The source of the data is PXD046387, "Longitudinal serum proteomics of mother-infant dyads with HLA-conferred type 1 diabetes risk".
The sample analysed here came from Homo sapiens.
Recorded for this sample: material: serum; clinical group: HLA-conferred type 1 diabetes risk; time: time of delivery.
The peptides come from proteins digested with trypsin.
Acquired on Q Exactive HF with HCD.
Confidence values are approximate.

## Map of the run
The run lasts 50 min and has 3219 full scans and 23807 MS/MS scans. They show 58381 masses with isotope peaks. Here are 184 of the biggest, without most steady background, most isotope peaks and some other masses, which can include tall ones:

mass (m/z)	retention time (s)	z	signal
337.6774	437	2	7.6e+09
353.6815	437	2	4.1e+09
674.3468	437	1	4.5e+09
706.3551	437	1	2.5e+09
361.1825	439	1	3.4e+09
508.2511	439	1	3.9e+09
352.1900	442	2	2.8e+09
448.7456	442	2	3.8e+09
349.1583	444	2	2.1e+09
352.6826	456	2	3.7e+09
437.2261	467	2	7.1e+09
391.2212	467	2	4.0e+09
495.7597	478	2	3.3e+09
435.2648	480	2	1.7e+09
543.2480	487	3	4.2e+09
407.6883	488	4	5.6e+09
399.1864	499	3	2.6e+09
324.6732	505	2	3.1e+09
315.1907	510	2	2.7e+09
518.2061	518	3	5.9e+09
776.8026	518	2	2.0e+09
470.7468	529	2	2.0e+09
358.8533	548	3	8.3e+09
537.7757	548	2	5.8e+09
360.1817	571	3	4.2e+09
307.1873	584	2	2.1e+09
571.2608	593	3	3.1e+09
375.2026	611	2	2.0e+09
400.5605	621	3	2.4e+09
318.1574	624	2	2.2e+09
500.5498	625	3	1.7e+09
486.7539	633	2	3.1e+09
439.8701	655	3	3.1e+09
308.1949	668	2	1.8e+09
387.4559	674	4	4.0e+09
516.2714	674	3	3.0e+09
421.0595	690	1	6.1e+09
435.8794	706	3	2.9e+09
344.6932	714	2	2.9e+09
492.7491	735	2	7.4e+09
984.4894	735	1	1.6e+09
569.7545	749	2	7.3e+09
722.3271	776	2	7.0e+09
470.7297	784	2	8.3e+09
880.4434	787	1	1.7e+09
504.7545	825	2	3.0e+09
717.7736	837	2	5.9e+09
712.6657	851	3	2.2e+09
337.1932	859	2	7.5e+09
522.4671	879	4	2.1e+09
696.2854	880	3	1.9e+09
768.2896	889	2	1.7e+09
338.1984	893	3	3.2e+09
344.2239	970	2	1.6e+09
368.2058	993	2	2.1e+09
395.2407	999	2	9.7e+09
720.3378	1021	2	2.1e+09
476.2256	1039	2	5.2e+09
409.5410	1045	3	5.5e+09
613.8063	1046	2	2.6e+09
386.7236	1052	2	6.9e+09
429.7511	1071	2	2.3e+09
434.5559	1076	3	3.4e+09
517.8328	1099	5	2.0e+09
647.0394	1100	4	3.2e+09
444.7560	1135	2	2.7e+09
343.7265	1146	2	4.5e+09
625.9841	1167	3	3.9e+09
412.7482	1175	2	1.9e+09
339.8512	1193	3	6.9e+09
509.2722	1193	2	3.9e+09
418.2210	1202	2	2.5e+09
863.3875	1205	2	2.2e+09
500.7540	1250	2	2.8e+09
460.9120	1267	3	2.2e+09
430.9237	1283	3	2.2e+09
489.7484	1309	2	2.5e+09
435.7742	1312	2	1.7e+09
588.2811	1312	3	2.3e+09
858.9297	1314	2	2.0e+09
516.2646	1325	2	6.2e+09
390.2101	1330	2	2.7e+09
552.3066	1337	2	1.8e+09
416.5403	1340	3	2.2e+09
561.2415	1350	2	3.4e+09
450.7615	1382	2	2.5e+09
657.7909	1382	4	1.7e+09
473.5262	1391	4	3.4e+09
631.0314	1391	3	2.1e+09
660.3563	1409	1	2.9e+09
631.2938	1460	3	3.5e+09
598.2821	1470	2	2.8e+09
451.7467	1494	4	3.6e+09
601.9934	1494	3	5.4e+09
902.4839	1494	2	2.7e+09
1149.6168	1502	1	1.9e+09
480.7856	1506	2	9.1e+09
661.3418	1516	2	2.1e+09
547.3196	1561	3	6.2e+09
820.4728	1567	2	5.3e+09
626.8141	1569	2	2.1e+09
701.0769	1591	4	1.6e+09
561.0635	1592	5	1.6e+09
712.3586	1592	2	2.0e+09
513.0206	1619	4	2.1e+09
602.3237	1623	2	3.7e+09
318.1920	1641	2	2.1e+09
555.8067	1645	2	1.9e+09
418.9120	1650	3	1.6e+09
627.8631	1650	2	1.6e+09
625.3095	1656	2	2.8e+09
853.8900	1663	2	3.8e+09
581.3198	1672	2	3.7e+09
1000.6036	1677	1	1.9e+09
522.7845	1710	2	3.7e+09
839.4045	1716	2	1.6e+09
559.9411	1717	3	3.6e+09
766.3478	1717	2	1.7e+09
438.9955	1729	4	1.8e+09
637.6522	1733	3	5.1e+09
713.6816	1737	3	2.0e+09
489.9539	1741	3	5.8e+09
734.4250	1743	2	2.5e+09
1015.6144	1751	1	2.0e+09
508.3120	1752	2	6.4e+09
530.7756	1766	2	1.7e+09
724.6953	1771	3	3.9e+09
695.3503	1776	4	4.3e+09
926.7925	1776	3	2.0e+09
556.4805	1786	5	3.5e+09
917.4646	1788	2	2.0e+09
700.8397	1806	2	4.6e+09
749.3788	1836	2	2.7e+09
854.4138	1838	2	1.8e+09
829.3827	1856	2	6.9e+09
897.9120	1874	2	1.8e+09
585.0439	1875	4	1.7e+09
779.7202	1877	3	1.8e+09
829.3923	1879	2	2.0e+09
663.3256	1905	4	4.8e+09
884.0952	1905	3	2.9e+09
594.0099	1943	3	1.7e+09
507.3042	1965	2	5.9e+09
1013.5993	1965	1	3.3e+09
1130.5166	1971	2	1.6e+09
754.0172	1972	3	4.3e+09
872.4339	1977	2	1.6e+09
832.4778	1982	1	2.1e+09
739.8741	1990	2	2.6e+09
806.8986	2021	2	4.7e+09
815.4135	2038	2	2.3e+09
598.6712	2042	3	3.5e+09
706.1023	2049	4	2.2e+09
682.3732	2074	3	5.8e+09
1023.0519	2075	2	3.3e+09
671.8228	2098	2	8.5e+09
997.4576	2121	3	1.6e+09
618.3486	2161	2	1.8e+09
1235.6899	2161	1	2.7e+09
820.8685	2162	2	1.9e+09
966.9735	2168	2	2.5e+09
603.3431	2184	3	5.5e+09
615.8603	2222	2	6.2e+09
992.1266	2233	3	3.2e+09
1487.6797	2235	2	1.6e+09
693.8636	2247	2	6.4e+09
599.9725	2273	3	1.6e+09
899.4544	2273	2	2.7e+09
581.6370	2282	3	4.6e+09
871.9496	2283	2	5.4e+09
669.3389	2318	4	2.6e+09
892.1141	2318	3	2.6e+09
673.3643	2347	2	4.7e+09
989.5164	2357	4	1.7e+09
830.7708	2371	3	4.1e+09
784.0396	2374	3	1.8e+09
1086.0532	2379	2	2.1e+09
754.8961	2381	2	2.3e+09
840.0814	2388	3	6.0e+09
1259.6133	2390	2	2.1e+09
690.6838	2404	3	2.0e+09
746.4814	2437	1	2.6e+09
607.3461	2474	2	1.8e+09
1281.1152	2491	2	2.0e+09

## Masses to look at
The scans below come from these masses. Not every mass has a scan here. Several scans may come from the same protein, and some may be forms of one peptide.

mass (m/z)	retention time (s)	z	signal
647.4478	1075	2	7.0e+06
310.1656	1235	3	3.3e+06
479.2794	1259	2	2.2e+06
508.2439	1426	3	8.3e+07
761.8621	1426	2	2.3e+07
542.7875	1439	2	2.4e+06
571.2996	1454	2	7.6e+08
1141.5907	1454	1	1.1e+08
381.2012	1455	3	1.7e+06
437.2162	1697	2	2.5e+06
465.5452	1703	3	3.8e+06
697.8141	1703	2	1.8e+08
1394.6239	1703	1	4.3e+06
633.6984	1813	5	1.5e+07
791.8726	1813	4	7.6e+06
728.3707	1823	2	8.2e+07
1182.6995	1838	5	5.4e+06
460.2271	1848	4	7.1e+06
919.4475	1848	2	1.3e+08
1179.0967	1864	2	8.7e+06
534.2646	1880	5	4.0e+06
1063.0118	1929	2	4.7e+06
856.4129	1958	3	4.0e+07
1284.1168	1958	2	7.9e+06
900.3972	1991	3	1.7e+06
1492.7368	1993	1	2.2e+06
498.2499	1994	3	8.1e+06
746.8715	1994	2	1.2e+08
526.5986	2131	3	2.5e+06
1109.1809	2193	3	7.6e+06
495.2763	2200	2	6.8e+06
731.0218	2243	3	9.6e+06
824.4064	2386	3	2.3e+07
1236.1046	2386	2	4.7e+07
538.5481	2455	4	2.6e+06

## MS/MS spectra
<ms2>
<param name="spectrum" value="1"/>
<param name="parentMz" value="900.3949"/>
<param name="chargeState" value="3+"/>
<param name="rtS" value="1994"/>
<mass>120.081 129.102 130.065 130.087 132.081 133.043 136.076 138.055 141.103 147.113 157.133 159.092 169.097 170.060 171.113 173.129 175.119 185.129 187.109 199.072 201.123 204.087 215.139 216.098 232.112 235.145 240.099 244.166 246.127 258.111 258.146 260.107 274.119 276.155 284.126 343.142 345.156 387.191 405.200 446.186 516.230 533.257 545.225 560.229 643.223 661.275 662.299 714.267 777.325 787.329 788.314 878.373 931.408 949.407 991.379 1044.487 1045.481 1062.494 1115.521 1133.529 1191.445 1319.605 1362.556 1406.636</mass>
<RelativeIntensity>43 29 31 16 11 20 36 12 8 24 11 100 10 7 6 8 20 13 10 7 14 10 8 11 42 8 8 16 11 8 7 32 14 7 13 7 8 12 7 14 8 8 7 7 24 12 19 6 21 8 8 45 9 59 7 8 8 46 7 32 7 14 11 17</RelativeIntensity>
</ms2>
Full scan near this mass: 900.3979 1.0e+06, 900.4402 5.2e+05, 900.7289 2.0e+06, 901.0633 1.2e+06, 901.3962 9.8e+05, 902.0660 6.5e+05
Matches:
1. C[+57.0215]VWNTGSSQC[+57.0215]ISWALATDEQEEK 0.99
From: Attractin (ATRN, O75882)
Peak labels:
159.09,imm. W
949.41,y8
1062.49,y9
878.37,y7
232.11,a2
260.11,b2
1133.53,y10
129.10,y1-H2O
147.11,y1
777.33,y6
133.04,a1
662.30,y5
1406.64,y12
130.09,y1-NH3
274.12,int(SW)
201.12,int(IS)
446.19,b3
1319.61,y11
185.13,int(AL)
661.28,b5
387.19,y3-H2O
157.13,int(AL-CO)
1362.56,b12-H2O
216.10,int(NT)
931.41,y8-H2O
533.26,y4
173.13,int(IS-CO)
1045.48,y9-H2O 13C
345.16,int(SWA)
1044.49,y9-H2O
516.23,y4-NH3
1115.52,y10-H2O
258.15,y2-H2O
560.23,b4
405.20,y3
276.16,y2

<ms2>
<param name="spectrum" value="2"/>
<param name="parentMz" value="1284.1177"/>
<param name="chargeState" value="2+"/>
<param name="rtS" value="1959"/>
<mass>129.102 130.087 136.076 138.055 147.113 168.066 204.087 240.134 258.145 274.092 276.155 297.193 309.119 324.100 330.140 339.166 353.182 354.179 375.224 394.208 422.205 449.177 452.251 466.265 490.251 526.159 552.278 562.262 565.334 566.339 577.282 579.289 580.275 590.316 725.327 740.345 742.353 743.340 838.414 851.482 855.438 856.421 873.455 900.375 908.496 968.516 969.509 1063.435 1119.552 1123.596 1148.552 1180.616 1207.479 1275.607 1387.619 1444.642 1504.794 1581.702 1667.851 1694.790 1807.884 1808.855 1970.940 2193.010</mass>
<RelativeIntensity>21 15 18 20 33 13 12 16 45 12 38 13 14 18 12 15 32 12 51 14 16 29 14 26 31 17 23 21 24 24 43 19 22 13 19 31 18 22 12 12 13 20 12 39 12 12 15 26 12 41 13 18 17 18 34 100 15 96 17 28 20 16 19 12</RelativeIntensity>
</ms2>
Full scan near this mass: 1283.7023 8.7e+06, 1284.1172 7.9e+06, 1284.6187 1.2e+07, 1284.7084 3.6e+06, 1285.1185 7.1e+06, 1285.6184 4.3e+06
Matches:
1. SANGPGLYLIHGPNLYC[+57.0215]YSDVEK 0.99
From: Hemopexin (HPX, P02790)
Peak labels:
1444.64,y12
1581.70,y13
375.22,y3
258.15,y2-H2O
577.28,y5
1123.60,b11
900.38,y7
276.16,y2
1387.62,y11
147.11,y1
740.35,y6
490.25,y4
1694.79,y14
1063.44,y8
743.34,b8-NH3
580.28,b7-NH3
129.10,y1-H2O
1807.88,y15
856.42,b9-NH3
579.29,b7-H2O
1970.94,y16
742.35,b8-H2O
136.08,imm. Y
1275.61,precursor-NH3++
324.10,int(YC[+57.0215])
1180.62,b12
1667.85,b16
526.16,int(C[+57.0215]YSD)
1504.79,b15
130.09,y1-NH3
969.51,b10-NH3
855.44,b9-H2O
968.52,b10-H2O
1119.55,y19++
2193.01,b20
873.46,b9
330.14,b4

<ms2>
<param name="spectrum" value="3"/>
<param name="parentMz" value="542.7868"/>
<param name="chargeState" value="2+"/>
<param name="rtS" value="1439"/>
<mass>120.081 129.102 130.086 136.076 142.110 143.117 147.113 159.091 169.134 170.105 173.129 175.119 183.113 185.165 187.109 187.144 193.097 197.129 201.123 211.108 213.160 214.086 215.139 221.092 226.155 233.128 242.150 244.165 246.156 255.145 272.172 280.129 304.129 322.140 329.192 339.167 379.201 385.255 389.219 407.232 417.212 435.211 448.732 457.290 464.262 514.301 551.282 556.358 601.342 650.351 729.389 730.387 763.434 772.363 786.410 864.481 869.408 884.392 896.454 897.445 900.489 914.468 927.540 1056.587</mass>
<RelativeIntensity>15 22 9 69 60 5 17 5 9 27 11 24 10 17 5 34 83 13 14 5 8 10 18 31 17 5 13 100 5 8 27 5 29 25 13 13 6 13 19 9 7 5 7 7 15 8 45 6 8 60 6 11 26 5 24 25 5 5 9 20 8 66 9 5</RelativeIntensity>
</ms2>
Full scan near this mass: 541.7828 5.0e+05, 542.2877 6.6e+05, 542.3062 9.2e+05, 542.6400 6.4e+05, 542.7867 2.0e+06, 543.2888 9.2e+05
Matches:
1. GYTLVSGYPK 0.99
From: Hemopexin (HPX, P02790)
Peak labels:
244.17,y2
193.10,a2
136.08,imm. Y
650.35,y6
551.28,y5
187.14,int(TL-CO)
221.09,b2
304.13,b3-H2O
763.43,y7
322.14,b3
864.48,y8
129.10,y1-H2O
389.22,y3-H2O
215.14,int(TL)
226.16,y2-H2O
147.11,y1
185.17,int(LV-CO)
197.13,int(TL-H2O)
407.23,y3
130.09,y1-NH3
213.16,int(LV)
417.21,b4-H2O
187.11,int(VS)

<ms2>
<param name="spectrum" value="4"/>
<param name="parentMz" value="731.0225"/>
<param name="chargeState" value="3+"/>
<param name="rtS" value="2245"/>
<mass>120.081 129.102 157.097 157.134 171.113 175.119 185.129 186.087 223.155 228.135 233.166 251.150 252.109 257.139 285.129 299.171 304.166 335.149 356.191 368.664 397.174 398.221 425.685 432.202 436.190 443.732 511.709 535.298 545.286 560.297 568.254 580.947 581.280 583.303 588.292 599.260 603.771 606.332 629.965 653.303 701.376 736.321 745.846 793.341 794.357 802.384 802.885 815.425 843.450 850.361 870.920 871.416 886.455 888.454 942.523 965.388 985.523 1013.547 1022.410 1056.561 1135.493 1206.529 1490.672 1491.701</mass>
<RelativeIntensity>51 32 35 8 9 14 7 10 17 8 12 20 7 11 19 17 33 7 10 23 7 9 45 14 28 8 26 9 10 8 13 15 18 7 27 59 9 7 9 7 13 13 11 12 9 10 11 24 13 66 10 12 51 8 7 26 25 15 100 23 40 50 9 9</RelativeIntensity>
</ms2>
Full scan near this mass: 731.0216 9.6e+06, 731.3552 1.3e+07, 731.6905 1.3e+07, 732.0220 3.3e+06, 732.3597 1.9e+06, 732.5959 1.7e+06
Matches:
1. [+43.0058]-IFFHLNAVALGDGGHYTC[+57.0215]R 0.90
From: Alpha-1B-glycoprotein (A1BG, P04217)
Peak labels:
1022.41,y9
850.36,y7
599.26,y4
120.08,imm. F
886.46,b7
1206.53,y11
425.69,y7++
1135.49,y10
157.10,b1
304.17,b2
129.10,a1
588.29,b4
965.39,y8
511.71,y9++
985.52,b8
815.43,b6
368.66,y5++
1056.56,b9
251.15,int(HL)
581.28,y16+++ 13C
299.17,int(LNA)
223.16,int(HL-CO)
580.95,y16+++
432.20,int(FFH)
175.12,y1
568.25,y10++
701.38,b5
736.32,y5
793.34,y6
871.42,y16++ 13C
745.85,y14++
802.89,y15++ 13C
870.92,y16++
356.19,int(NAVA)
545.29,int(FFHL)
186.09,int(NA)
802.38,y15++
398.22,int(FHL)
603.77,y11++
171.11,int(AV)
1490.67,y14
629.97,y17+++
228.14,int(LN)
443.73,b7++
157.13,int(AL-CO)
560.30,a4
335.15,y2
653.30,y12++
397.17,y6++
185.13,int(AL)
252.11,int(GGH)

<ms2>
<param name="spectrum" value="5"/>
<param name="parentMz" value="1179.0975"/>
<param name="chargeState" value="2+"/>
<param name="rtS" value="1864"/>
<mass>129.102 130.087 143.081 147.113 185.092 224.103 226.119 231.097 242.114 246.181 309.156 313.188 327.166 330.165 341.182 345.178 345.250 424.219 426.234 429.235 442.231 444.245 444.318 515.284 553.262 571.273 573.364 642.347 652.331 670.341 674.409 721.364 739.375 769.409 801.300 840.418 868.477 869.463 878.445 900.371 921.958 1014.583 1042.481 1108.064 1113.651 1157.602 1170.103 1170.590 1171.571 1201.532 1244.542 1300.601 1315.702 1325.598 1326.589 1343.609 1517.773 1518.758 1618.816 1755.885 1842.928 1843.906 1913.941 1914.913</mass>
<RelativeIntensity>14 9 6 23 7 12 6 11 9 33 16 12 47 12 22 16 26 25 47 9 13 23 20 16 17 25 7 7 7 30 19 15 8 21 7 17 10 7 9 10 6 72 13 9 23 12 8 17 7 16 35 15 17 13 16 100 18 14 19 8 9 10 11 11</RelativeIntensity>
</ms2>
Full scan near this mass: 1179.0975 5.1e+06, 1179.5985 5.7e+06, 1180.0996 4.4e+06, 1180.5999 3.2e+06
Matches:
1. [+43.0058]-VTTVASHTSDSDVPSGVTEVVVK 0.90
From: Clusterin (CLU, P10909)
Peak labels:
1343.61,b13
1014.58,y10
327.17,b3-H2O
426.23,b4-H2O
1244.54,b12
246.18,y2
345.25,y3
571.27,int(PSGVTE)
444.25,b4
147.11,y1
1113.65,y11
341.18,int(VPSG)
444.32,y4
674.41,y6
1618.82,y16
1517.77,y15
840.42,b8
1170.59,precursor-NH3++
1315.70,y13
515.28,b5
345.18,b3
721.36,b7-H2O
129.10,y1-H2O
1325.60,b13-H2O
1042.48,b10
442.23,int(PSGVT)
330.17,int(VTE)
224.10,int(PSG-H2O)
231.10,int(TE)
1913.94,y19
878.45,y17++
242.11,int(PSG)
130.09,y1-NH3
1842.93,y18
1108.06,y22++
429.24,int(VTEV)
1755.89,y17
1170.10,precursor-H2O++
739.38,b7
573.36,y5
185.09,int(PS)
226.12,b2-H2O
143.08,b1
921.96,y18++

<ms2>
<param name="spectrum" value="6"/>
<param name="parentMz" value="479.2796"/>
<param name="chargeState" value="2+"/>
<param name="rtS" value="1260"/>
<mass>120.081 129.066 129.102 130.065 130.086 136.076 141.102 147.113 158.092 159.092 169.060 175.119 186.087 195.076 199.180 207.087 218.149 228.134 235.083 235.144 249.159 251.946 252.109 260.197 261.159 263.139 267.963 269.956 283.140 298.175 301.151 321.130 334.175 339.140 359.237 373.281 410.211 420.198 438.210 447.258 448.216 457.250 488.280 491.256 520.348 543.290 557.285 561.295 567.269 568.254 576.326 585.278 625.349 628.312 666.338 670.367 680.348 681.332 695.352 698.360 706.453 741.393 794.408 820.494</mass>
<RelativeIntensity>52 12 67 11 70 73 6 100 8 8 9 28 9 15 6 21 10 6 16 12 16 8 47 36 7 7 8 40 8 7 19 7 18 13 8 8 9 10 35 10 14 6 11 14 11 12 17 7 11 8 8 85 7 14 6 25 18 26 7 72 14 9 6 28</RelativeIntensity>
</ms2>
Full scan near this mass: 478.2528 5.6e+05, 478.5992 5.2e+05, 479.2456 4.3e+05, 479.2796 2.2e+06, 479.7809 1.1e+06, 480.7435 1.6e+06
Matches:
1. HNSVFLIK 0.99
From: Hemopexin (HPX, P02790)
Peak labels:
147.11,y1
585.28,b5
698.36,b6
130.09,y1-NH3
129.10,y1-H2O
120.08,imm. F
252.11,b2
260.20,y2
438.21,b4
820.49,y7
681.33,b6-NH3
670.37,a6
301.15,int(NSV)
334.18,int(SVF)
680.35,b6-H2O
557.29,a5
235.08,b2-NH3
448.22,int(NSVF)
706.45,y6
339.14,b3
567.27,b5-H2O
520.35,y4
447.26,int(SVFL)
420.20,b4-H2O
410.21,a4
373.28,y3
568.25,b5-NH3
283.14,int(NSV-H2O)
321.13,b3-H2O
261.16,int(FL)

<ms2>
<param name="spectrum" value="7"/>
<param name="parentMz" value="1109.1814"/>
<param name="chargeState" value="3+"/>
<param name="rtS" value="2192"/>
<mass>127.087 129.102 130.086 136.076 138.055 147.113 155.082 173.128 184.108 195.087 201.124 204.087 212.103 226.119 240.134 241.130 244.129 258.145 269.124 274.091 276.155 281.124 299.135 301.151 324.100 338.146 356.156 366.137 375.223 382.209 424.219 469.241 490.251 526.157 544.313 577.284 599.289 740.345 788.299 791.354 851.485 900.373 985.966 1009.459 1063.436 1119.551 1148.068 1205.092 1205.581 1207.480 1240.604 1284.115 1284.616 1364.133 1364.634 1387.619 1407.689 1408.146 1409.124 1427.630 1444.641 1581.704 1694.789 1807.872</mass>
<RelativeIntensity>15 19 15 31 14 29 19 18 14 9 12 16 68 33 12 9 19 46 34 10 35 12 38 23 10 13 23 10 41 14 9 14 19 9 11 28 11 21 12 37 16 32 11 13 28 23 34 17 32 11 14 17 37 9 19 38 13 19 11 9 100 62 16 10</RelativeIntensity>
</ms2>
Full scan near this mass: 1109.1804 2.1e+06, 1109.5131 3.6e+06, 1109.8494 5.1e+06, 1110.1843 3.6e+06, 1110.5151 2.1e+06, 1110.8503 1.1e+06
Against scan 2, this peptide measures about 758.30 Da heavier. The peaks in common include scan 2's y7, y8, y11, y12, y13, y14, y15 and y19++.
Matches:
1. [+43.0058]-SLGPNSC[+57.0215]SANGPGLYLIHGPNLYC[+57.0215]YSDVEK 0.85
From: Hemopexin (HPX, P02790)
Peak labels:
1444.64,y12
212.10,int(PN)
1581.70,y13
258.15,y2-H2O
375.22,y3
299.14,int(PNS)
1387.62,y11
791.35,y13++
1284.62,y23++ 13C
276.16,y2
269.12,int(GPN)
1148.07,y20++
226.12,b2-H2O
900.37,y7
136.08,imm. Y
147.11,y1
577.28,y5
1063.44,y8
1119.55,y19++
356.16,int(GPNS)
301.15,b3
740.35,y6
1364.63,y24++ 13C
155.08,int(GP)
244.13,b2
490.25,y4
129.10,y1-H2O
1284.12,y23++
1205.09,y21++
1694.79,y14
130.09,y1-NH3
127.09,int(GP-CO)
382.21,int(LGPN)
184.11,int(PN-CO)
1240.60,y22++
281.12,int(PNS-H2O)
544.31,int(PGLYL)
985.97,y16++
1807.87,y15
324.10,int(YC[+57.0215])
1364.13,y24++
195.09,int(HG)
526.16,int(C[+57.0215]YSD)

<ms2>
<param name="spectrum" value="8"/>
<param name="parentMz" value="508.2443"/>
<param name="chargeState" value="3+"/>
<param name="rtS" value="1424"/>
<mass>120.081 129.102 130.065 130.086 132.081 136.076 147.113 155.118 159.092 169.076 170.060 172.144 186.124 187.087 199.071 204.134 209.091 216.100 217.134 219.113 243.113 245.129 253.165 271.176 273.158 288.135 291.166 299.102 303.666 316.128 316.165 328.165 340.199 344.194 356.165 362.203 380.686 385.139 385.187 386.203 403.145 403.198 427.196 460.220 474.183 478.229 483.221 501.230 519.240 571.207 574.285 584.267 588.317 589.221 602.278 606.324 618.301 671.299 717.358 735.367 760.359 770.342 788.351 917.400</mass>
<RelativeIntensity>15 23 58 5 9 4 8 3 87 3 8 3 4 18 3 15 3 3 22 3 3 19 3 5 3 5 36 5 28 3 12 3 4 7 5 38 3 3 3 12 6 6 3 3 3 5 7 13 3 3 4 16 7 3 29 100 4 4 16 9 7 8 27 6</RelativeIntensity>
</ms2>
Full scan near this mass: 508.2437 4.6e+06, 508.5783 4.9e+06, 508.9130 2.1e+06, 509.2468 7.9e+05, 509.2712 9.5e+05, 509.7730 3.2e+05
Matches:
1. KAADDTWEPFASGK 0.99
From: Transthyretin (TTR, P02766)
Peak labels:
606.32,y6
159.09,imm. W
362.20,y4
291.17,y3
602.28,b6
303.67,y6++
788.35,b7
129.10,y1-H2O
217.13,int(PF-CO)
245.13,int(PF)
717.36,y7-H2O
584.27,b6-H2O
204.13,y2
120.08,imm. F
501.23,b5
316.17,int(PFA)
386.20,b4
735.37,y7
147.11,y1
770.34,b7-H2O
344.19,y4-H2O
588.32,y6-H2O
483.22,b5-H2O
760.36,a7
403.15,int(ADDT)
917.40,b8
403.20,int(PFAS)
271.18,b3
288.14,int(TW)
130.09,y1-NH3
186.12,y2-H2O
574.29,a6
273.16,y3-H2O
460.22,int(PFASG)
316.13,int(WE)
219.11,int(FA)
172.14,a2
253.17,b3-H2O

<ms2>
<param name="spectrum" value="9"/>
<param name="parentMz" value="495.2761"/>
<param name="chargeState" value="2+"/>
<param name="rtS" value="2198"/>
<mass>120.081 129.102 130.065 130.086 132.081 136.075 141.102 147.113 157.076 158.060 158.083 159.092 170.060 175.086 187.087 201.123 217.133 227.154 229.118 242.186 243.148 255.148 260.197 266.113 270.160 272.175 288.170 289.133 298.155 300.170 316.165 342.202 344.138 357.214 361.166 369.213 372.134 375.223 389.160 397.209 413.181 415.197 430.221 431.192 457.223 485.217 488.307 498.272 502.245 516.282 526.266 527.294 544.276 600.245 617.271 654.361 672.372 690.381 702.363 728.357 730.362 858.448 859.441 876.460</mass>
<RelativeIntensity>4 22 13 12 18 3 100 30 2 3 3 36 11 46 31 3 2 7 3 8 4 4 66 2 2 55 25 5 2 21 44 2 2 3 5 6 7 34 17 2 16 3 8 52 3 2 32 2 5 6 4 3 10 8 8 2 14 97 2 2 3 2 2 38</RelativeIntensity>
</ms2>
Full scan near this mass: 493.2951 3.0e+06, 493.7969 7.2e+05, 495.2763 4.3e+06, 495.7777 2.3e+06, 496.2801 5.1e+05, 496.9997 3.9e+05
Matches:
1. LWW[+15.9949]LDLK 0.75
From: Hemopexin (HPX, P02790), if the peptide is right
Peak labels:
690.38,y5
260.20,y2
272.18,a2
431.19,int(W[+15.9949]LD)
316.17,int(W[+15.9949]L)
876.46,y6
159.09,imm. W
375.22,y3
488.31,y4
147.11,y1
288.17,int(W[+15.9949]L-CO)
129.10,y1-H2O
300.17,b2
389.16,int(WW[+15.9949])
672.37,y5-H2O
130.09,y1-NH3
544.28,int(W[+15.9949]LDL)
617.27,int(WW[+15.9949]LD)
242.19,y2-H2O
430.22,y6-NH3++
502.25,b3
361.17,int(WW[+15.9949]-CO)
229.12,int(LD)
730.36,b5
357.21,y3-H2O
201.12,int(LD-CO)
702.36,a5
859.44,y6-NH3
342.20,int(LDL)
858.45,y6-H2O

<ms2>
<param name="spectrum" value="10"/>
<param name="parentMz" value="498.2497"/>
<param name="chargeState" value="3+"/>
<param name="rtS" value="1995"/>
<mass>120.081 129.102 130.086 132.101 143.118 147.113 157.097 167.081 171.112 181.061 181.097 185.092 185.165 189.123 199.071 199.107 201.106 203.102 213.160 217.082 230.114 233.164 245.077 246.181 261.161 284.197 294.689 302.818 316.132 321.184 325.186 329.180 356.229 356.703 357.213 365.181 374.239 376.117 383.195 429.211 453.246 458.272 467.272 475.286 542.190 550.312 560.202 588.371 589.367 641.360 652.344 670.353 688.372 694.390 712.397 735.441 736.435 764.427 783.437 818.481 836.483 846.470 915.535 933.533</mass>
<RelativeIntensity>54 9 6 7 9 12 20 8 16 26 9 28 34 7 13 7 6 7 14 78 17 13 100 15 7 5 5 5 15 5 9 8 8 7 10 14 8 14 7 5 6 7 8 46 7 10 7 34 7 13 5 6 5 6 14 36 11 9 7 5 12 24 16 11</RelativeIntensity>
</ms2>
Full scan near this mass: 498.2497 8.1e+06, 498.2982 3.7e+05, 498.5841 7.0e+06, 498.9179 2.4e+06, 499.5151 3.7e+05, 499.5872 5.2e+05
Matches:
1. DEMPSPTFLTQVK 0.99
From: Apolipoprotein C-II (APOC2, P02655)
Peak labels:
245.08,b2
217.08,a2
120.08,imm. F
475.29,y4
735.44,y6
588.37,y5
185.09,int(PS)
157.10,int(PS-CO)
230.11,int(TQ)
915.54,y8-H2O
171.11,int(PT-CO)
316.13,int(MPS)
246.18,y2
376.12,b3
233.16,int(FL-CO)
147.11,y1
836.48,y7
933.53,y8
550.31,y10-H2O++
357.21,y3-NH3
129.10,y1-H2O
181.10,int(PT-H2O)
167.08,int(PS-H2O)
356.23,y3-H2O
374.24,y3
329.18,int(TQV)
467.27,y8++
199.11,int(PT)
458.27,y8-H2O++
542.19,b5-H2O
261.16,int(FL)
560.20,b5
130.09,y1-NH3
294.69,y5++
818.48,y7-H2O

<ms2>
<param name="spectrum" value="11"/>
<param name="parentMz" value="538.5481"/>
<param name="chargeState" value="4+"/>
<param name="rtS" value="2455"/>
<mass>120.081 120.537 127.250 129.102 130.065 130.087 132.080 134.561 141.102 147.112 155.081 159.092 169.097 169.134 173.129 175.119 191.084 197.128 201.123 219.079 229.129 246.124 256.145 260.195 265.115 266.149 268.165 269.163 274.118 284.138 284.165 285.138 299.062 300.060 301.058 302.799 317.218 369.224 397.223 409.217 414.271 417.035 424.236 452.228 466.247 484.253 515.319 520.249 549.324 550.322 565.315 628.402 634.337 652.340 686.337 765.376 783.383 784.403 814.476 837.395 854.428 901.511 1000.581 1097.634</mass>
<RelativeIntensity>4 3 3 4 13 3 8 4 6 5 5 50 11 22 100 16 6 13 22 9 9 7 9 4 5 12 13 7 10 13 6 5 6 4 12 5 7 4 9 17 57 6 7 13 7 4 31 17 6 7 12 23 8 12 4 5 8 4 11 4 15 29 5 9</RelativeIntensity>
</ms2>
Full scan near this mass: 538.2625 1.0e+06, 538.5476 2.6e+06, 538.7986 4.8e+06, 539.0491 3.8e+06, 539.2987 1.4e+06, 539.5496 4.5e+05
Matches:
1. SLPAPWLSMAPVSWITPGLK 0.99
From: Alpha-1B-glycoprotein (A1BG, P04217)
Peak labels:
173.13,a2
414.27,y4
159.09,imm. W
515.32,y5
901.51,y8
628.40,y6
201.12,b2
169.13,int(PV-CO)
197.13,int(PV)
284.14,int(PW)
452.23,int(PAPW)
268.17,int(APV)
266.15,int(PAP)
652.34,b6
565.32,int(PAPWL)
814.48,y7
169.10,int(PA)
274.12,int(SW)
219.08,int(SM)
397.22,int(PWL)
256.15,int(PW-CO)
1097.63,y10
634.34,b6-H2O
317.22,y3
246.12,int(SW-CO)
141.10,int(PA-CO)
191.08,int(SM-CO)
549.32,y10++
1000.58,y9
155.08,int(PG)
147.11,y1
686.34,int(PWLSMA)
260.20,y2
484.25,int(PWLS)
129.10,y1-H2O
130.09,y1-NH3

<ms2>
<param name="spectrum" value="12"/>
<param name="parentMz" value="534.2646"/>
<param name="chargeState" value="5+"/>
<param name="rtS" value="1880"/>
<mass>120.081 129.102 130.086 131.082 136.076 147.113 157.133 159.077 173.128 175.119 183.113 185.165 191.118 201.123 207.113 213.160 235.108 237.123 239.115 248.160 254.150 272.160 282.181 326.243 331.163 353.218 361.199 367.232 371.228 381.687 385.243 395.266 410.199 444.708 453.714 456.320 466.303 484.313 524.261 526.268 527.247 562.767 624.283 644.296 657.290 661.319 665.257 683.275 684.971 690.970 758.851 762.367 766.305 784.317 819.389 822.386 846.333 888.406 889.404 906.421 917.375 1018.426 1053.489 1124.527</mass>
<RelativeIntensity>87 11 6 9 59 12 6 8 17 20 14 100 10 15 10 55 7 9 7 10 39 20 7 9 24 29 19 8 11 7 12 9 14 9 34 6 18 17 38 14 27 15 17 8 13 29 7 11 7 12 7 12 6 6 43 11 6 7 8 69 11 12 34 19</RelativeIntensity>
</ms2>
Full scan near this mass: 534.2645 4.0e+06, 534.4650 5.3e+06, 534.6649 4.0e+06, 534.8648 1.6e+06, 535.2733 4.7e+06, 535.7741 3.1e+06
Matches:
1. LVLSALTSDNHGATYAFSGTHYWR 0.99
From: Hemopexin (HPX, P02790)
Peak labels:
185.17,a2
120.08,imm. F
906.42,y7
136.08,imm. Y
213.16,b2
819.39,y6
254.15,int(LSA-H2O)
524.26,y3
1053.49,y8
453.71,y7++
661.32,y4
527.25,y8++
331.16,y4++
175.12,y1
272.16,int(LSA)
361.20,y2
1124.53,y9
466.30,b5-H2O
173.13,int(LS-CO)
484.31,b5
201.12,int(LS)
562.77,y9++
183.11,int(LS-H2O)
410.20,y6++
657.29,y17+++
762.37,y5
690.97,y18+++
385.24,int(LSAL)
371.23,int(VLSA)
207.11,int(YA-CO)
326.24,b3
444.71,y7-H2O++
395.27,b4-H2O
131.08,int(SA-CO)
159.08,int(SA)
644.30,y10++
889.40,y7-H2O 13C
381.69,y5++
235.11,int(YA)
239.12,int(TH)
758.85,y13++
888.41,y7-H2O
456.32,a5

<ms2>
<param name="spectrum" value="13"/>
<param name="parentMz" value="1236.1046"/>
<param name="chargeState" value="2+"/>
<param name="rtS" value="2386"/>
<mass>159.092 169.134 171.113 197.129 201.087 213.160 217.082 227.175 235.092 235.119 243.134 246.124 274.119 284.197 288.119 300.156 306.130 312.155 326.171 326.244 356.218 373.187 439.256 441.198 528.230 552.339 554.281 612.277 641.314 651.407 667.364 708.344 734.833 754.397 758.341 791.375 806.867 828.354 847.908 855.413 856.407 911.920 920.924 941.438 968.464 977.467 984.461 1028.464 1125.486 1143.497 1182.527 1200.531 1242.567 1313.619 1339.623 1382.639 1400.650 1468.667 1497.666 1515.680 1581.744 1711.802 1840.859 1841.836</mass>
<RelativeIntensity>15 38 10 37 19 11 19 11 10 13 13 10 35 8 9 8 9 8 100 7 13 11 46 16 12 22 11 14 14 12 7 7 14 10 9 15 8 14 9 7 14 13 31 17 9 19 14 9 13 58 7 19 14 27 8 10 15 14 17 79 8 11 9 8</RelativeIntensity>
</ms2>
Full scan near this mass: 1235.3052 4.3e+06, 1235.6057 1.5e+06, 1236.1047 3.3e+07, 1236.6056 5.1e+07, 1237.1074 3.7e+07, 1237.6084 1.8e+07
Matches:
1. SWVPHTFESELSDPVELLVAES 0.99
From: Alpha-1B-glycoprotein (A1BG, P04217)
Peak labels:
326.17,int(PVE)
1515.68,b13
439.26,int(PVEL)
169.13,int(VP-CO)
197.13,int(VP)
274.12,b2
920.92,b16++
1313.62,b11
552.34,int(PVELL)
201.09,int(AE)
217.08,y2-H2O
1200.53,b10
977.47,b17++
1497.67,b13-H2O
441.20,int(DPVE)
159.09,imm. W
1400.65,b12
612.28,int(PHTFE)
856.41,b15++
984.46,b8
243.13,int(EL)
911.92,b16-H2O++
356.22,int(ELL)
235.12,int(PH)
651.41,int(PVELLV)
373.19,b3
1711.80,b15
213.16,int(LV)
227.18,int(LL)
235.09,y2
171.11,int(VA)
246.12,a2
1382.64,b12-H2O
968.46,b17-H2O++
306.13,y3
288.12,y3-H2O
758.34,b13++
300.16,int(VAE)
312.16,int(DPV)
284.20,int(LVA)
806.87,b14++
326.24,int(LLV)
855.41,b7
1182.53,b10-H2O
708.34,b6

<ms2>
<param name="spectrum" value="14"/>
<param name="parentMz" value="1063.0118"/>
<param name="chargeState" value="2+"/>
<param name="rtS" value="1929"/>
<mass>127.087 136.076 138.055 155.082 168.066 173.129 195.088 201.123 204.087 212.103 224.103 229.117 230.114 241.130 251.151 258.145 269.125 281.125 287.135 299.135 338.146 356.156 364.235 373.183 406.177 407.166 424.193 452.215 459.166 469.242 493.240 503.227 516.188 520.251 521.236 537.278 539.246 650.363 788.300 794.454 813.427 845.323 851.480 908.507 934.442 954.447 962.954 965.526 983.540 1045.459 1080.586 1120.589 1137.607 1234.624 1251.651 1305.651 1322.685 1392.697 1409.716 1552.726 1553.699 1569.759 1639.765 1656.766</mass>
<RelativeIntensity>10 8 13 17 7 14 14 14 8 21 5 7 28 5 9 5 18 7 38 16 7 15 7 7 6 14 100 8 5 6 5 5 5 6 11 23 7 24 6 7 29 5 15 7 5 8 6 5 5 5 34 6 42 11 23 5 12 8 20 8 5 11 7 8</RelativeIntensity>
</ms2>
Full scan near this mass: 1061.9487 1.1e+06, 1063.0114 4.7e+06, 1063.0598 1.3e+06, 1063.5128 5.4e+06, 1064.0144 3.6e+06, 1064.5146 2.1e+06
Matches:
1. SLGPNSC[+57.0215]SANGPGLYLIHGPN 0.99
From: Hemopexin (HPX, P02790)
Peak labels:
424.19,y4
1137.61,y11
287.14,y3
1080.59,y10
813.43,y7
230.11,y2
650.36,y6
537.28,y5
1251.65,y12
212.10,y2-H2O
1409.72,y14
269.13,y3-H2O
155.08,int(GP)
299.14,int(PNS)
356.16,int(GPNS)
173.13,a2
201.12,b2
195.09,int(HG)
407.17,y4-NH3
1322.69,y13
1569.76,y15
1234.62,y12-NH3
127.09,int(GP-CO)
251.15,int(IH)
954.45,y19-NH3++
1656.77,y16
136.08,imm. Y
1392.70,y14-NH3
1552.73,y15-NH3
452.22,b5-NH3
539.25,b6-NH3
364.24,int(LIH)
281.13,int(PNS-H2O)
1639.77,y16-NH3
1120.59,y11-NH3
520.25,y5-NH3
469.24,b5
962.95,y19++
1305.65,y13-NH3
258.15,b3
983.54,y9
934.44,y18++
459.17,int(PNSC[+57.0215])

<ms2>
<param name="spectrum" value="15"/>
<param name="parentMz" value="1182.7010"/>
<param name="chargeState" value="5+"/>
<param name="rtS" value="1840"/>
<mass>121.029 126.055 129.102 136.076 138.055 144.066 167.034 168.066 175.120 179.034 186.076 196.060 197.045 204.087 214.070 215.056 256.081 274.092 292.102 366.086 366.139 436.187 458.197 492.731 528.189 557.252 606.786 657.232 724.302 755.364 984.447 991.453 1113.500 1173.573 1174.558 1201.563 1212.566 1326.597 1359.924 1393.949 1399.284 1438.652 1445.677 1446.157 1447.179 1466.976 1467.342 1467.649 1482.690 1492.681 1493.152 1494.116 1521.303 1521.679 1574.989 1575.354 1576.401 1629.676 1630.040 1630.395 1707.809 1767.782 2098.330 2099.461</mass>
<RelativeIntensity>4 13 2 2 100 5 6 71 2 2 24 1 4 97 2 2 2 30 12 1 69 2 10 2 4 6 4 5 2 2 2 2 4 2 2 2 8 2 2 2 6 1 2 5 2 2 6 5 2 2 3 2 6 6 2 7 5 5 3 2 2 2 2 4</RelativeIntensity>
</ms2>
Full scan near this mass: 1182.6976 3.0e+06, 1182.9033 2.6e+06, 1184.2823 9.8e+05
Matches:
1. REGDHEFLEVPEAQEDVEATFPVHQPGNYSC[+57.0215]SYR carrying about 1915 Da of N-glycan of unsettled composition, taking the precursor as the M+2 isotope peak 0.90
From: Alpha-1B-glycoprotein (A1BG, P04217)
Peak labels:
138.06,HexNAc fragment oxonium
204.09,HexNAc oxonium
168.07,HexNAc-2H2O oxonium
366.14,HexHexNAc oxonium
186.08,HexNAc-H2O oxonium
458.20,b4
1212.57,b10
1399.28,Y1+++
557.25,b9++
1467.65,y12
144.07,HexNAc fragment oxonium
528.19,Hex2HexNAc oxonium
1113.50,b9
606.79,b10++
1445.68,b25++
136.08,imm. Y
1574.99,Y4+++
1466.98,Y2+++
724.30,b6
436.19,b7++
1492.68,b13-NH3
492.73,b8++
984.45,b8
175.12,y1
755.36,b13++
1438.65,b12

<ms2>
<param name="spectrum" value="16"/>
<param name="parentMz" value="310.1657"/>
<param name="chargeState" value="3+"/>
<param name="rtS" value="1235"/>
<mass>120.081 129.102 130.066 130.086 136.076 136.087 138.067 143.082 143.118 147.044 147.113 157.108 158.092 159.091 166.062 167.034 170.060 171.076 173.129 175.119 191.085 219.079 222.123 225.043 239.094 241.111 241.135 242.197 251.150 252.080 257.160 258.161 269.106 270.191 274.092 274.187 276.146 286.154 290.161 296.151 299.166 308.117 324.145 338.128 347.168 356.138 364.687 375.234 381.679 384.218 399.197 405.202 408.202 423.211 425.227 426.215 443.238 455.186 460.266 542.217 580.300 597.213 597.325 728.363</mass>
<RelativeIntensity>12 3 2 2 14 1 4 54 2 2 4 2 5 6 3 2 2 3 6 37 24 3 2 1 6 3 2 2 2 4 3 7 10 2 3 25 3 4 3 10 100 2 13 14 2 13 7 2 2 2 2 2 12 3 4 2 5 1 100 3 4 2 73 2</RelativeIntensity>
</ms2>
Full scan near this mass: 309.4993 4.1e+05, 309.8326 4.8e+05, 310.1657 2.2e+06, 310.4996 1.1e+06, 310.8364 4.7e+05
Matches:
1. LSMHWVR 0.99
From: Immunoglobulin heavy variable 1-24 (IGHV1-24, A0A0C4DH33)
Peak labels:
460.27,y3
299.17,y4++
597.33,y4
175.12,y1
274.19,y2
191.09,int(SM-CO)
338.13,int(SMH-H2O)
356.14,int(SMH)
324.15,int(HW)
408.20,y6++
296.15,int(HW-CO)
269.11,int(MH)
364.69,y5++
258.16,int(WV-CO)
173.13,a2
159.09,imm. W
443.24,y3-NH3
158.09,y1-NH3
580.30,y4-NH3
286.15,int(WV)
257.16,y2-NH3
241.11,int(MH-CO)
219.08,int(SM)
542.22,int(SMHW)
423.21,int(HWV)
728.36,y5
157.11,y1-H2O
222.12,y3-NH3++
399.20,y6-H2O++
455.19,int(MHW)

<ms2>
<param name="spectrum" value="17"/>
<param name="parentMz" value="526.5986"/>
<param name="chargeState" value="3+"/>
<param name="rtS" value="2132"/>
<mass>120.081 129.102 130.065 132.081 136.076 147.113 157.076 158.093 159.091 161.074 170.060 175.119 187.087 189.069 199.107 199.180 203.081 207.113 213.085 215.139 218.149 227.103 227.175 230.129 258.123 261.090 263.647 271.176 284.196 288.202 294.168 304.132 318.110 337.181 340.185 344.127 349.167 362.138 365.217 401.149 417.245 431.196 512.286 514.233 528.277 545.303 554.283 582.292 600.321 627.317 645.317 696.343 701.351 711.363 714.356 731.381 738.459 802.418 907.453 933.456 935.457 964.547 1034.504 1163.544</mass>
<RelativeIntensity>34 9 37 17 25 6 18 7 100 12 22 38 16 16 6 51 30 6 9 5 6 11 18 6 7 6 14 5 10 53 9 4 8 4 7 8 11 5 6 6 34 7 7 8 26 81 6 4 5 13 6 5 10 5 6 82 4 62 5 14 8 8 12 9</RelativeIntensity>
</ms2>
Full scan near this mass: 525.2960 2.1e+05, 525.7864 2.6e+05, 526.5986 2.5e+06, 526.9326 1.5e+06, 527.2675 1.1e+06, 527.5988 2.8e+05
Matches:
1. LLGMETMAWQEIR 0.99
From: Complement C2 (C2, P06681)
Peak labels:
159.09,imm. W
731.38,y5
545.30,y4
802.42,y6
288.20,y2
199.18,a2
175.12,y1
417.25,y3
528.28,y4-NH3
227.18,b2
189.07,int(GM)
933.46,y7
627.32,b6-H2O
161.07,int(GM-CO)
1034.50,y8
284.20,b3
1163.54,y9
344.13,int(MET-H2O)
318.11,int(GME)
258.12,int(AW)
158.09,y1-NH3
431.20,int(LGME)
714.36,y5-NH3
230.13,int(AW-CO)
261.09,int(ME)
271.18,y2-NH3
362.14,int(MET)
304.13,int(TMA)

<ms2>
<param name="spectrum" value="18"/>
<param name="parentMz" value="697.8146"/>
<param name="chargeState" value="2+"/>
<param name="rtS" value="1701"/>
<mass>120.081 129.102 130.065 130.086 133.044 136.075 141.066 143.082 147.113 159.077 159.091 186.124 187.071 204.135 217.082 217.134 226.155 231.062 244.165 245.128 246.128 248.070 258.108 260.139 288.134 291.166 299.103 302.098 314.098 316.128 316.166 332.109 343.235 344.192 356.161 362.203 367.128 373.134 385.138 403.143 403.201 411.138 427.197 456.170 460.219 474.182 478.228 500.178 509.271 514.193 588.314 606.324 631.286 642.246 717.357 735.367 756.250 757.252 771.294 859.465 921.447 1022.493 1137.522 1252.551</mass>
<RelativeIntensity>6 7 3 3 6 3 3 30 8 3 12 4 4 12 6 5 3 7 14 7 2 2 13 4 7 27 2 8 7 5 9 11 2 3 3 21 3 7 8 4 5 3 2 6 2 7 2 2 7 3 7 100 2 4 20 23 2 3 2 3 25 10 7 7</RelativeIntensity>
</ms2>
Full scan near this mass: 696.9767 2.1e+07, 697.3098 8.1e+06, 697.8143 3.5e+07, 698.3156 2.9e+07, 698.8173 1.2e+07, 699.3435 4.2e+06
Compared with scan 8, the neutral mass is about 128.10 Da lighter. The peaks in common include that scan's y1, y2, y3, y4, y6 and y7. Moved by the same mass: scan 8's b3 to 143.08 (b2 here), b4 to 258.11 (b3 here), b5 to 373.13 (b4 here), b6 to 474.18 (b5 here).
Matches:
1. AADDTWEPFASGK 0.99
From: Transthyretin (TTR, P02766)
Peak labels:
606.32,y6
143.08,b2
291.17,y3
921.45,y8
735.37,y7
362.20,y4
717.36,y7-H2O
258.11,b3
159.09,imm. W
204.14,y2
332.11,int(DDT)
1022.49,y9
316.17,int(PFA)
147.11,y1
302.10,int(ADD)
231.06,int(DD)
314.10,int(DDT-H2O)
588.31,y6-H2O
288.13,int(TW)
129.10,y1-H2O
373.13,b4
474.18,b5
1137.52,y10
509.27,y5
245.13,int(PF)
1252.55,y11
456.17,b5-H2O
217.08,int(DT)
120.08,imm. F
316.13,int(WE)
217.13,int(PF-CO)
403.14,int(ADDT)
186.12,y2-H2O
260.14,int(TW-CO)
187.07,int(AD)
642.25,b6-H2O
130.09,y1-NH3
159.08,int(AS)
141.07,int(AS-H2O)
344.19,y4-H2O
771.29,b7-H2O
460.22,int(PFASG)

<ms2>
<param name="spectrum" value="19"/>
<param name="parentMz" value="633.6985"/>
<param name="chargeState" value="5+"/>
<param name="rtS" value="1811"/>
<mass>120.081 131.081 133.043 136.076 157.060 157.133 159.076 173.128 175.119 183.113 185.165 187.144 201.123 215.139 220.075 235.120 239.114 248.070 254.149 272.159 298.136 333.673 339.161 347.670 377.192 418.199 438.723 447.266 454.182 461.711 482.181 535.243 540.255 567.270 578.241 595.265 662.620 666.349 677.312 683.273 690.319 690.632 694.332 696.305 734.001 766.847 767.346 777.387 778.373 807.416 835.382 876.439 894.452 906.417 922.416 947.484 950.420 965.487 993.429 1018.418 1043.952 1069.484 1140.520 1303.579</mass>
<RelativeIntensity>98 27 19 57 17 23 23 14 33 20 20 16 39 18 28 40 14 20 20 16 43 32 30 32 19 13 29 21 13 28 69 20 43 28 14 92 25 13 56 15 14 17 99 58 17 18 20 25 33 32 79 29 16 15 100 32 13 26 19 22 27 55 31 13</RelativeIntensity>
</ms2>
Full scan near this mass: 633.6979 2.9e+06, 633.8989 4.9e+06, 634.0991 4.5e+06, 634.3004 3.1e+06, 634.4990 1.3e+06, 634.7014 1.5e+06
Matches:
1. C[+57.0215]SPHLVLSALTSDNHGATYAFSGTHYW[+15.9949]R 0.90
From: Hemopexin (HPX, P02790)
Peak labels:
922.42,y7
694.33,b6
120.08,imm. F
595.27,b5
835.38,y6
482.18,b4
696.31,y18+++
136.08,imm. Y
677.31,y4
1069.48,y8
540.26,y3
298.14,b5++
235.12,int(PH)
201.12,int(LS)
175.12,y1
347.67,b6++
947.48,b9-H2O
807.42,b7
1140.52,y9
339.16,y4++
438.72,b8-H2O++
876.44,b8-H2O
461.71,y7++
567.27,a5
220.08,a2
131.08,int(SA-CO)
1043.95,y18++
965.49,b9
662.62,y17+++
159.08,int(SA)
535.24,y8++
767.35,y13++ 13C
254.15,int(LSA-H2O)
183.11,int(LS-H2O)
248.07,b2
993.43,y17++
377.19,y2
133.04,a1
766.85,y13++
215.14,int(LT)
734.00,y19+++
272.16,int(LSA)
187.14,int(LT-CO)
894.45,b8
239.11,int(TH)
173.13,int(LS-CO)
418.20,y6++
1303.58,y10

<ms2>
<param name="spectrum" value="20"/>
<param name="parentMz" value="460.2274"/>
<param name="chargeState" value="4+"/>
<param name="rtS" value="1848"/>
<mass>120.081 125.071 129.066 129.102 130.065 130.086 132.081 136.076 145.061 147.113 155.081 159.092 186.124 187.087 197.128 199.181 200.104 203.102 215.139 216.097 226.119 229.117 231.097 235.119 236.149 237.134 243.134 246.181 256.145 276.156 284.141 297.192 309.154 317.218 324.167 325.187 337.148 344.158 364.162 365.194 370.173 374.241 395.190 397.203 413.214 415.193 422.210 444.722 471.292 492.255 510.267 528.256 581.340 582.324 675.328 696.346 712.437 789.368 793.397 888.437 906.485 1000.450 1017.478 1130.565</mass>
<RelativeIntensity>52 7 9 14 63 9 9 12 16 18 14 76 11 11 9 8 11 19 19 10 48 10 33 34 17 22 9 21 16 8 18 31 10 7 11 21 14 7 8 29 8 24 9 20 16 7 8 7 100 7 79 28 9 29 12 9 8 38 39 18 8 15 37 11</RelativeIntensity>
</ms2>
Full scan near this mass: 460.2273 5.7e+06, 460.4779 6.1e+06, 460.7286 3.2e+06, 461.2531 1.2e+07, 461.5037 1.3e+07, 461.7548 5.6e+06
Matches:
1. SGAQATWTELPWPHEK 0.99
From: Hemopexin (HPX, P02790)
Peak labels:
510.27,y4
159.09,imm. W
793.40,y6
397.20,y6++
147.11,y1
413.21,y3
145.06,b2
129.10,y1-H2O
216.10,b3
130.09,y1-NH3
696.35,y5
364.16,int(PHE)
276.16,y2
906.49,y7
344.16,b4
492.26,y4-H2O
415.19,b5

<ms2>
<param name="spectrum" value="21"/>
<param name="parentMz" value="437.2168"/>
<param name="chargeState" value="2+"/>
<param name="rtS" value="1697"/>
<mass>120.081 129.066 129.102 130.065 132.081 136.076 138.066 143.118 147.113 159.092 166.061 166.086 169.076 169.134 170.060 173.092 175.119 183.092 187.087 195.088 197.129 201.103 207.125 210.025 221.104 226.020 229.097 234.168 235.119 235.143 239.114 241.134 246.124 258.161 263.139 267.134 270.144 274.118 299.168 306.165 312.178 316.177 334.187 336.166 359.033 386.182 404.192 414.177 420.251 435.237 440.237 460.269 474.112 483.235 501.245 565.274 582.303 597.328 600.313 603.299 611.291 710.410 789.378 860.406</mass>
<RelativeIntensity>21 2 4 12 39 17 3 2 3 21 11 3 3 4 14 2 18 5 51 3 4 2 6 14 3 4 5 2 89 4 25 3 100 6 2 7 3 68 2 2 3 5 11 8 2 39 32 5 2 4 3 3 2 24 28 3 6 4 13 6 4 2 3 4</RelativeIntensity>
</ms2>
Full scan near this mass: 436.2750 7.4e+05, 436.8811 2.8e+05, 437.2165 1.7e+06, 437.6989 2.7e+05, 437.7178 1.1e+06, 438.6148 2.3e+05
Matches:
1. SWVPHTF 0.98
From: Alpha-1B-glycoprotein (A1BG, P04217)
Peak labels:
246.12,a2
235.12,int(PH)
274.12,b2
386.18,y3-H2O
404.19,y3
501.25,y4
239.11,int(HT)
483.24,y4-H2O
120.08,imm. F
159.09,imm. W
600.31,y5
334.19,int(VPH)
336.17,int(PHT)
267.13,y2
207.13,int(PH-CO)
582.30,y5-H2O
169.13,int(VP-CO)
197.13,int(VP)
435.24,int(VPHT)
221.10,int(HT-H2O)
166.09,y1

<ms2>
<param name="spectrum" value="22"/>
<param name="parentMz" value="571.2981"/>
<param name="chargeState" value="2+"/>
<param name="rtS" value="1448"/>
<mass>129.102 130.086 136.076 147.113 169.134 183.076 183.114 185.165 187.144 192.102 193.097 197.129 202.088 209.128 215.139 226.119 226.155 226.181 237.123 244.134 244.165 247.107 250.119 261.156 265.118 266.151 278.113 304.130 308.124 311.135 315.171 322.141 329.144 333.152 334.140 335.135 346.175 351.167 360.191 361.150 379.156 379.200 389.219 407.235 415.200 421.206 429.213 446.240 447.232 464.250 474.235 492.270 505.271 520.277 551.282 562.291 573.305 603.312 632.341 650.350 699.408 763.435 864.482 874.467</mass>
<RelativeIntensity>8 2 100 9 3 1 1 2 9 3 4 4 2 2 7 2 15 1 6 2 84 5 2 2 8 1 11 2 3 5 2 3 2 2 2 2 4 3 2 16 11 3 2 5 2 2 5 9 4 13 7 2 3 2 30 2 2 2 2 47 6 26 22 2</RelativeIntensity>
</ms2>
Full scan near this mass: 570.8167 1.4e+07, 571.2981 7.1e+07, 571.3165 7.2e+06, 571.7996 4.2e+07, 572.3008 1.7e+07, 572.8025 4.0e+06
Against scan 3, this peptide measures about 57.02 Da heavier. Recurring here: that scan's y1, y2, y5, y6, y7 and y8. Moved by the same mass: scan 3's b2 to 278.11 (b3 here), y3 to 464.25 (y4 here).
Matches:
1. GGYTLVSGYPK 0.99
From: Hemopexin (HPX, P02790)
Peak labels:
136.08,imm. Y
244.17,y2
650.35,y6
551.28,y5
763.44,y7
864.48,y8
361.15,b4-H2O
226.16,y2-H2O
464.25,y4
278.11,b3
187.14,int(TL-CO)
446.24,y4-H2O
147.11,y1
265.12,int(YT)
129.10,y1-H2O
474.24,b5-H2O
215.14,int(TL)
237.12,int(YT-CO)
247.11,int(YT-H2O)
197.13,int(TL-H2O)
505.27,y9-H2O++
308.12,int(SGY)
322.14,int(GYT)
304.13,int(GYT-H2O)
389.22,y3-H2O
573.31,b6-H2O
130.09,y1-NH3
250.12,a3
632.34,y6-H2O
562.29,precursor-H2O++

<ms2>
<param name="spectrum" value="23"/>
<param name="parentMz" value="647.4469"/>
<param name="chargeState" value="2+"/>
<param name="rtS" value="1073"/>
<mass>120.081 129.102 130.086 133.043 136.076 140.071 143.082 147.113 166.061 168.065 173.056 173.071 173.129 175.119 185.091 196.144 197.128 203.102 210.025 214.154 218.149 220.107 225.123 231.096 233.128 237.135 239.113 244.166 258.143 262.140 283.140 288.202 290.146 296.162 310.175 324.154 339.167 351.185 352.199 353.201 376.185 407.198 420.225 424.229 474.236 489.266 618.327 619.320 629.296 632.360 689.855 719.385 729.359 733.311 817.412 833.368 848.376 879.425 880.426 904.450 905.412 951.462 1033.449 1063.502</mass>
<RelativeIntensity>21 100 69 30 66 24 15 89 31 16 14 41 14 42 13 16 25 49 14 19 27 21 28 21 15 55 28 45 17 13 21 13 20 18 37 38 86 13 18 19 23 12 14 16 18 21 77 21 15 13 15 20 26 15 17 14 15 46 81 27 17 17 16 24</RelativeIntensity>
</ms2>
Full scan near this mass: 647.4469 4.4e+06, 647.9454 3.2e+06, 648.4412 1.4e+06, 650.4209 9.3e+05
Matches: no confident match

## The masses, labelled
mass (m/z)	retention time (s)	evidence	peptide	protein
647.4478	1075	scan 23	unknown	-
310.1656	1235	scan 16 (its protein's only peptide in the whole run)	LSMHWVR	IGHV1-24 (rests on one peptide)
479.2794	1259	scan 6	HNSVFLIK	HPX
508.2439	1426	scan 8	KAADDTWEPFASGK	TTR
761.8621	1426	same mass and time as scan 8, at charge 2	KAADDTWEPFASGK	TTR
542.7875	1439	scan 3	GYTLVSGYPK	HPX
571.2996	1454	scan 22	GGYTLVSGYPK	HPX
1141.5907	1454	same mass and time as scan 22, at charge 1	GGYTLVSGYPK	HPX
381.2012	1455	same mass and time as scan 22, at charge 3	GGYTLVSGYPK	HPX
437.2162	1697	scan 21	SWVPHTF	A1BG
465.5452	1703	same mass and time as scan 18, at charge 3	AADDTWEPFASGK	TTR
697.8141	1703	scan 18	AADDTWEPFASGK	TTR
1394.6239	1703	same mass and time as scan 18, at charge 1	AADDTWEPFASGK	TTR
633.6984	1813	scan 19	C[+57.0215]SPHLVLSALTSDNHGATYAFSGTHYW[+15.9949]R	HPX
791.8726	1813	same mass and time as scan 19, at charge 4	C[+57.0215]SPHLVLSALTSDNHGATYAFSGTHYW[+15.9949]R	HPX
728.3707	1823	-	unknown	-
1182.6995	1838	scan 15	REGDHEFLEVPEAQEDVEATFPVHQPGNYSC[+57.0215]SYR plus an N-glycan near 1915 Da; its composition is open, taking the precursor as the M+2 isotope peak	A1BG
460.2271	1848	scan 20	SGAQATWTELPWPHEK	HPX
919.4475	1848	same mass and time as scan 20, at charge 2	SGAQATWTELPWPHEK	HPX
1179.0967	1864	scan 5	[+43.0058]-VTTVASHTSDSDVPSGVTEVVVK	CLU
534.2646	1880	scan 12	LVLSALTSDNHGATYAFSGTHYWR	HPX
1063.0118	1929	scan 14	SLGPNSC[+57.0215]SANGPGLYLIHGPN	HPX
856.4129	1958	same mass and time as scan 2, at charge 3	SANGPGLYLIHGPNLYC[+57.0215]YSDVEK	HPX
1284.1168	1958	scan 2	SANGPGLYLIHGPNLYC[+57.0215]YSDVEK	HPX
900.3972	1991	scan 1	C[+57.0215]VWNTGSSQC[+57.0215]ISWALATDEQEEK	ATRN
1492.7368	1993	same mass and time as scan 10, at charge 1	DEMPSPTFLTQVK	APOC2
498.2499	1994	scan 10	DEMPSPTFLTQVK	APOC2
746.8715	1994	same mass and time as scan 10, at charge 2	DEMPSPTFLTQVK	APOC2
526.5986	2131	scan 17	LLGMETMAWQEIR	C2
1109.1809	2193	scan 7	[+43.0058]-SLGPNSC[+57.0215]SANGPGLYLIHGPNLYC[+57.0215]YSDVEK	HPX
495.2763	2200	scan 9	LWW[+15.9949]LDLK (uncertain)	HPX, if the peptide is right
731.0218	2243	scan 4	[+43.0058]-IFFHLNAVALGDGGHYTC[+57.0215]R	A1BG
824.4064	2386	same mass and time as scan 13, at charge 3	SWVPHTFESELSDPVELLVAES	A1BG
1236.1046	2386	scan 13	SWVPHTFESELSDPVELLVAES	A1BG
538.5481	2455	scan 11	SLPAPWLSMAPVSWITPGLK	A1BG

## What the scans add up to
- Scans 2, 3, 6, 7, 12, 14, 19, 20 and 22: 9 peptides of Hemopexin (HPX, P02790). These scans cover residues 105-112, 257-284, 333-343, 387-402 and 412-441 of its 462 residues. Scan 9 may belong here too.
- Scans 4, 11, 13, 15 and 21: 5 peptides of Alpha-1B-glycoprotein (A1BG, P04217). These scans cover residues 115-134, 152-185, 262-280 and 474-495 of its 495 residues.
- Scans 8 and 18: 2 peptides of Transthyretin (TTR, P02766). These scans cover residues 55-68 of its 147 residues.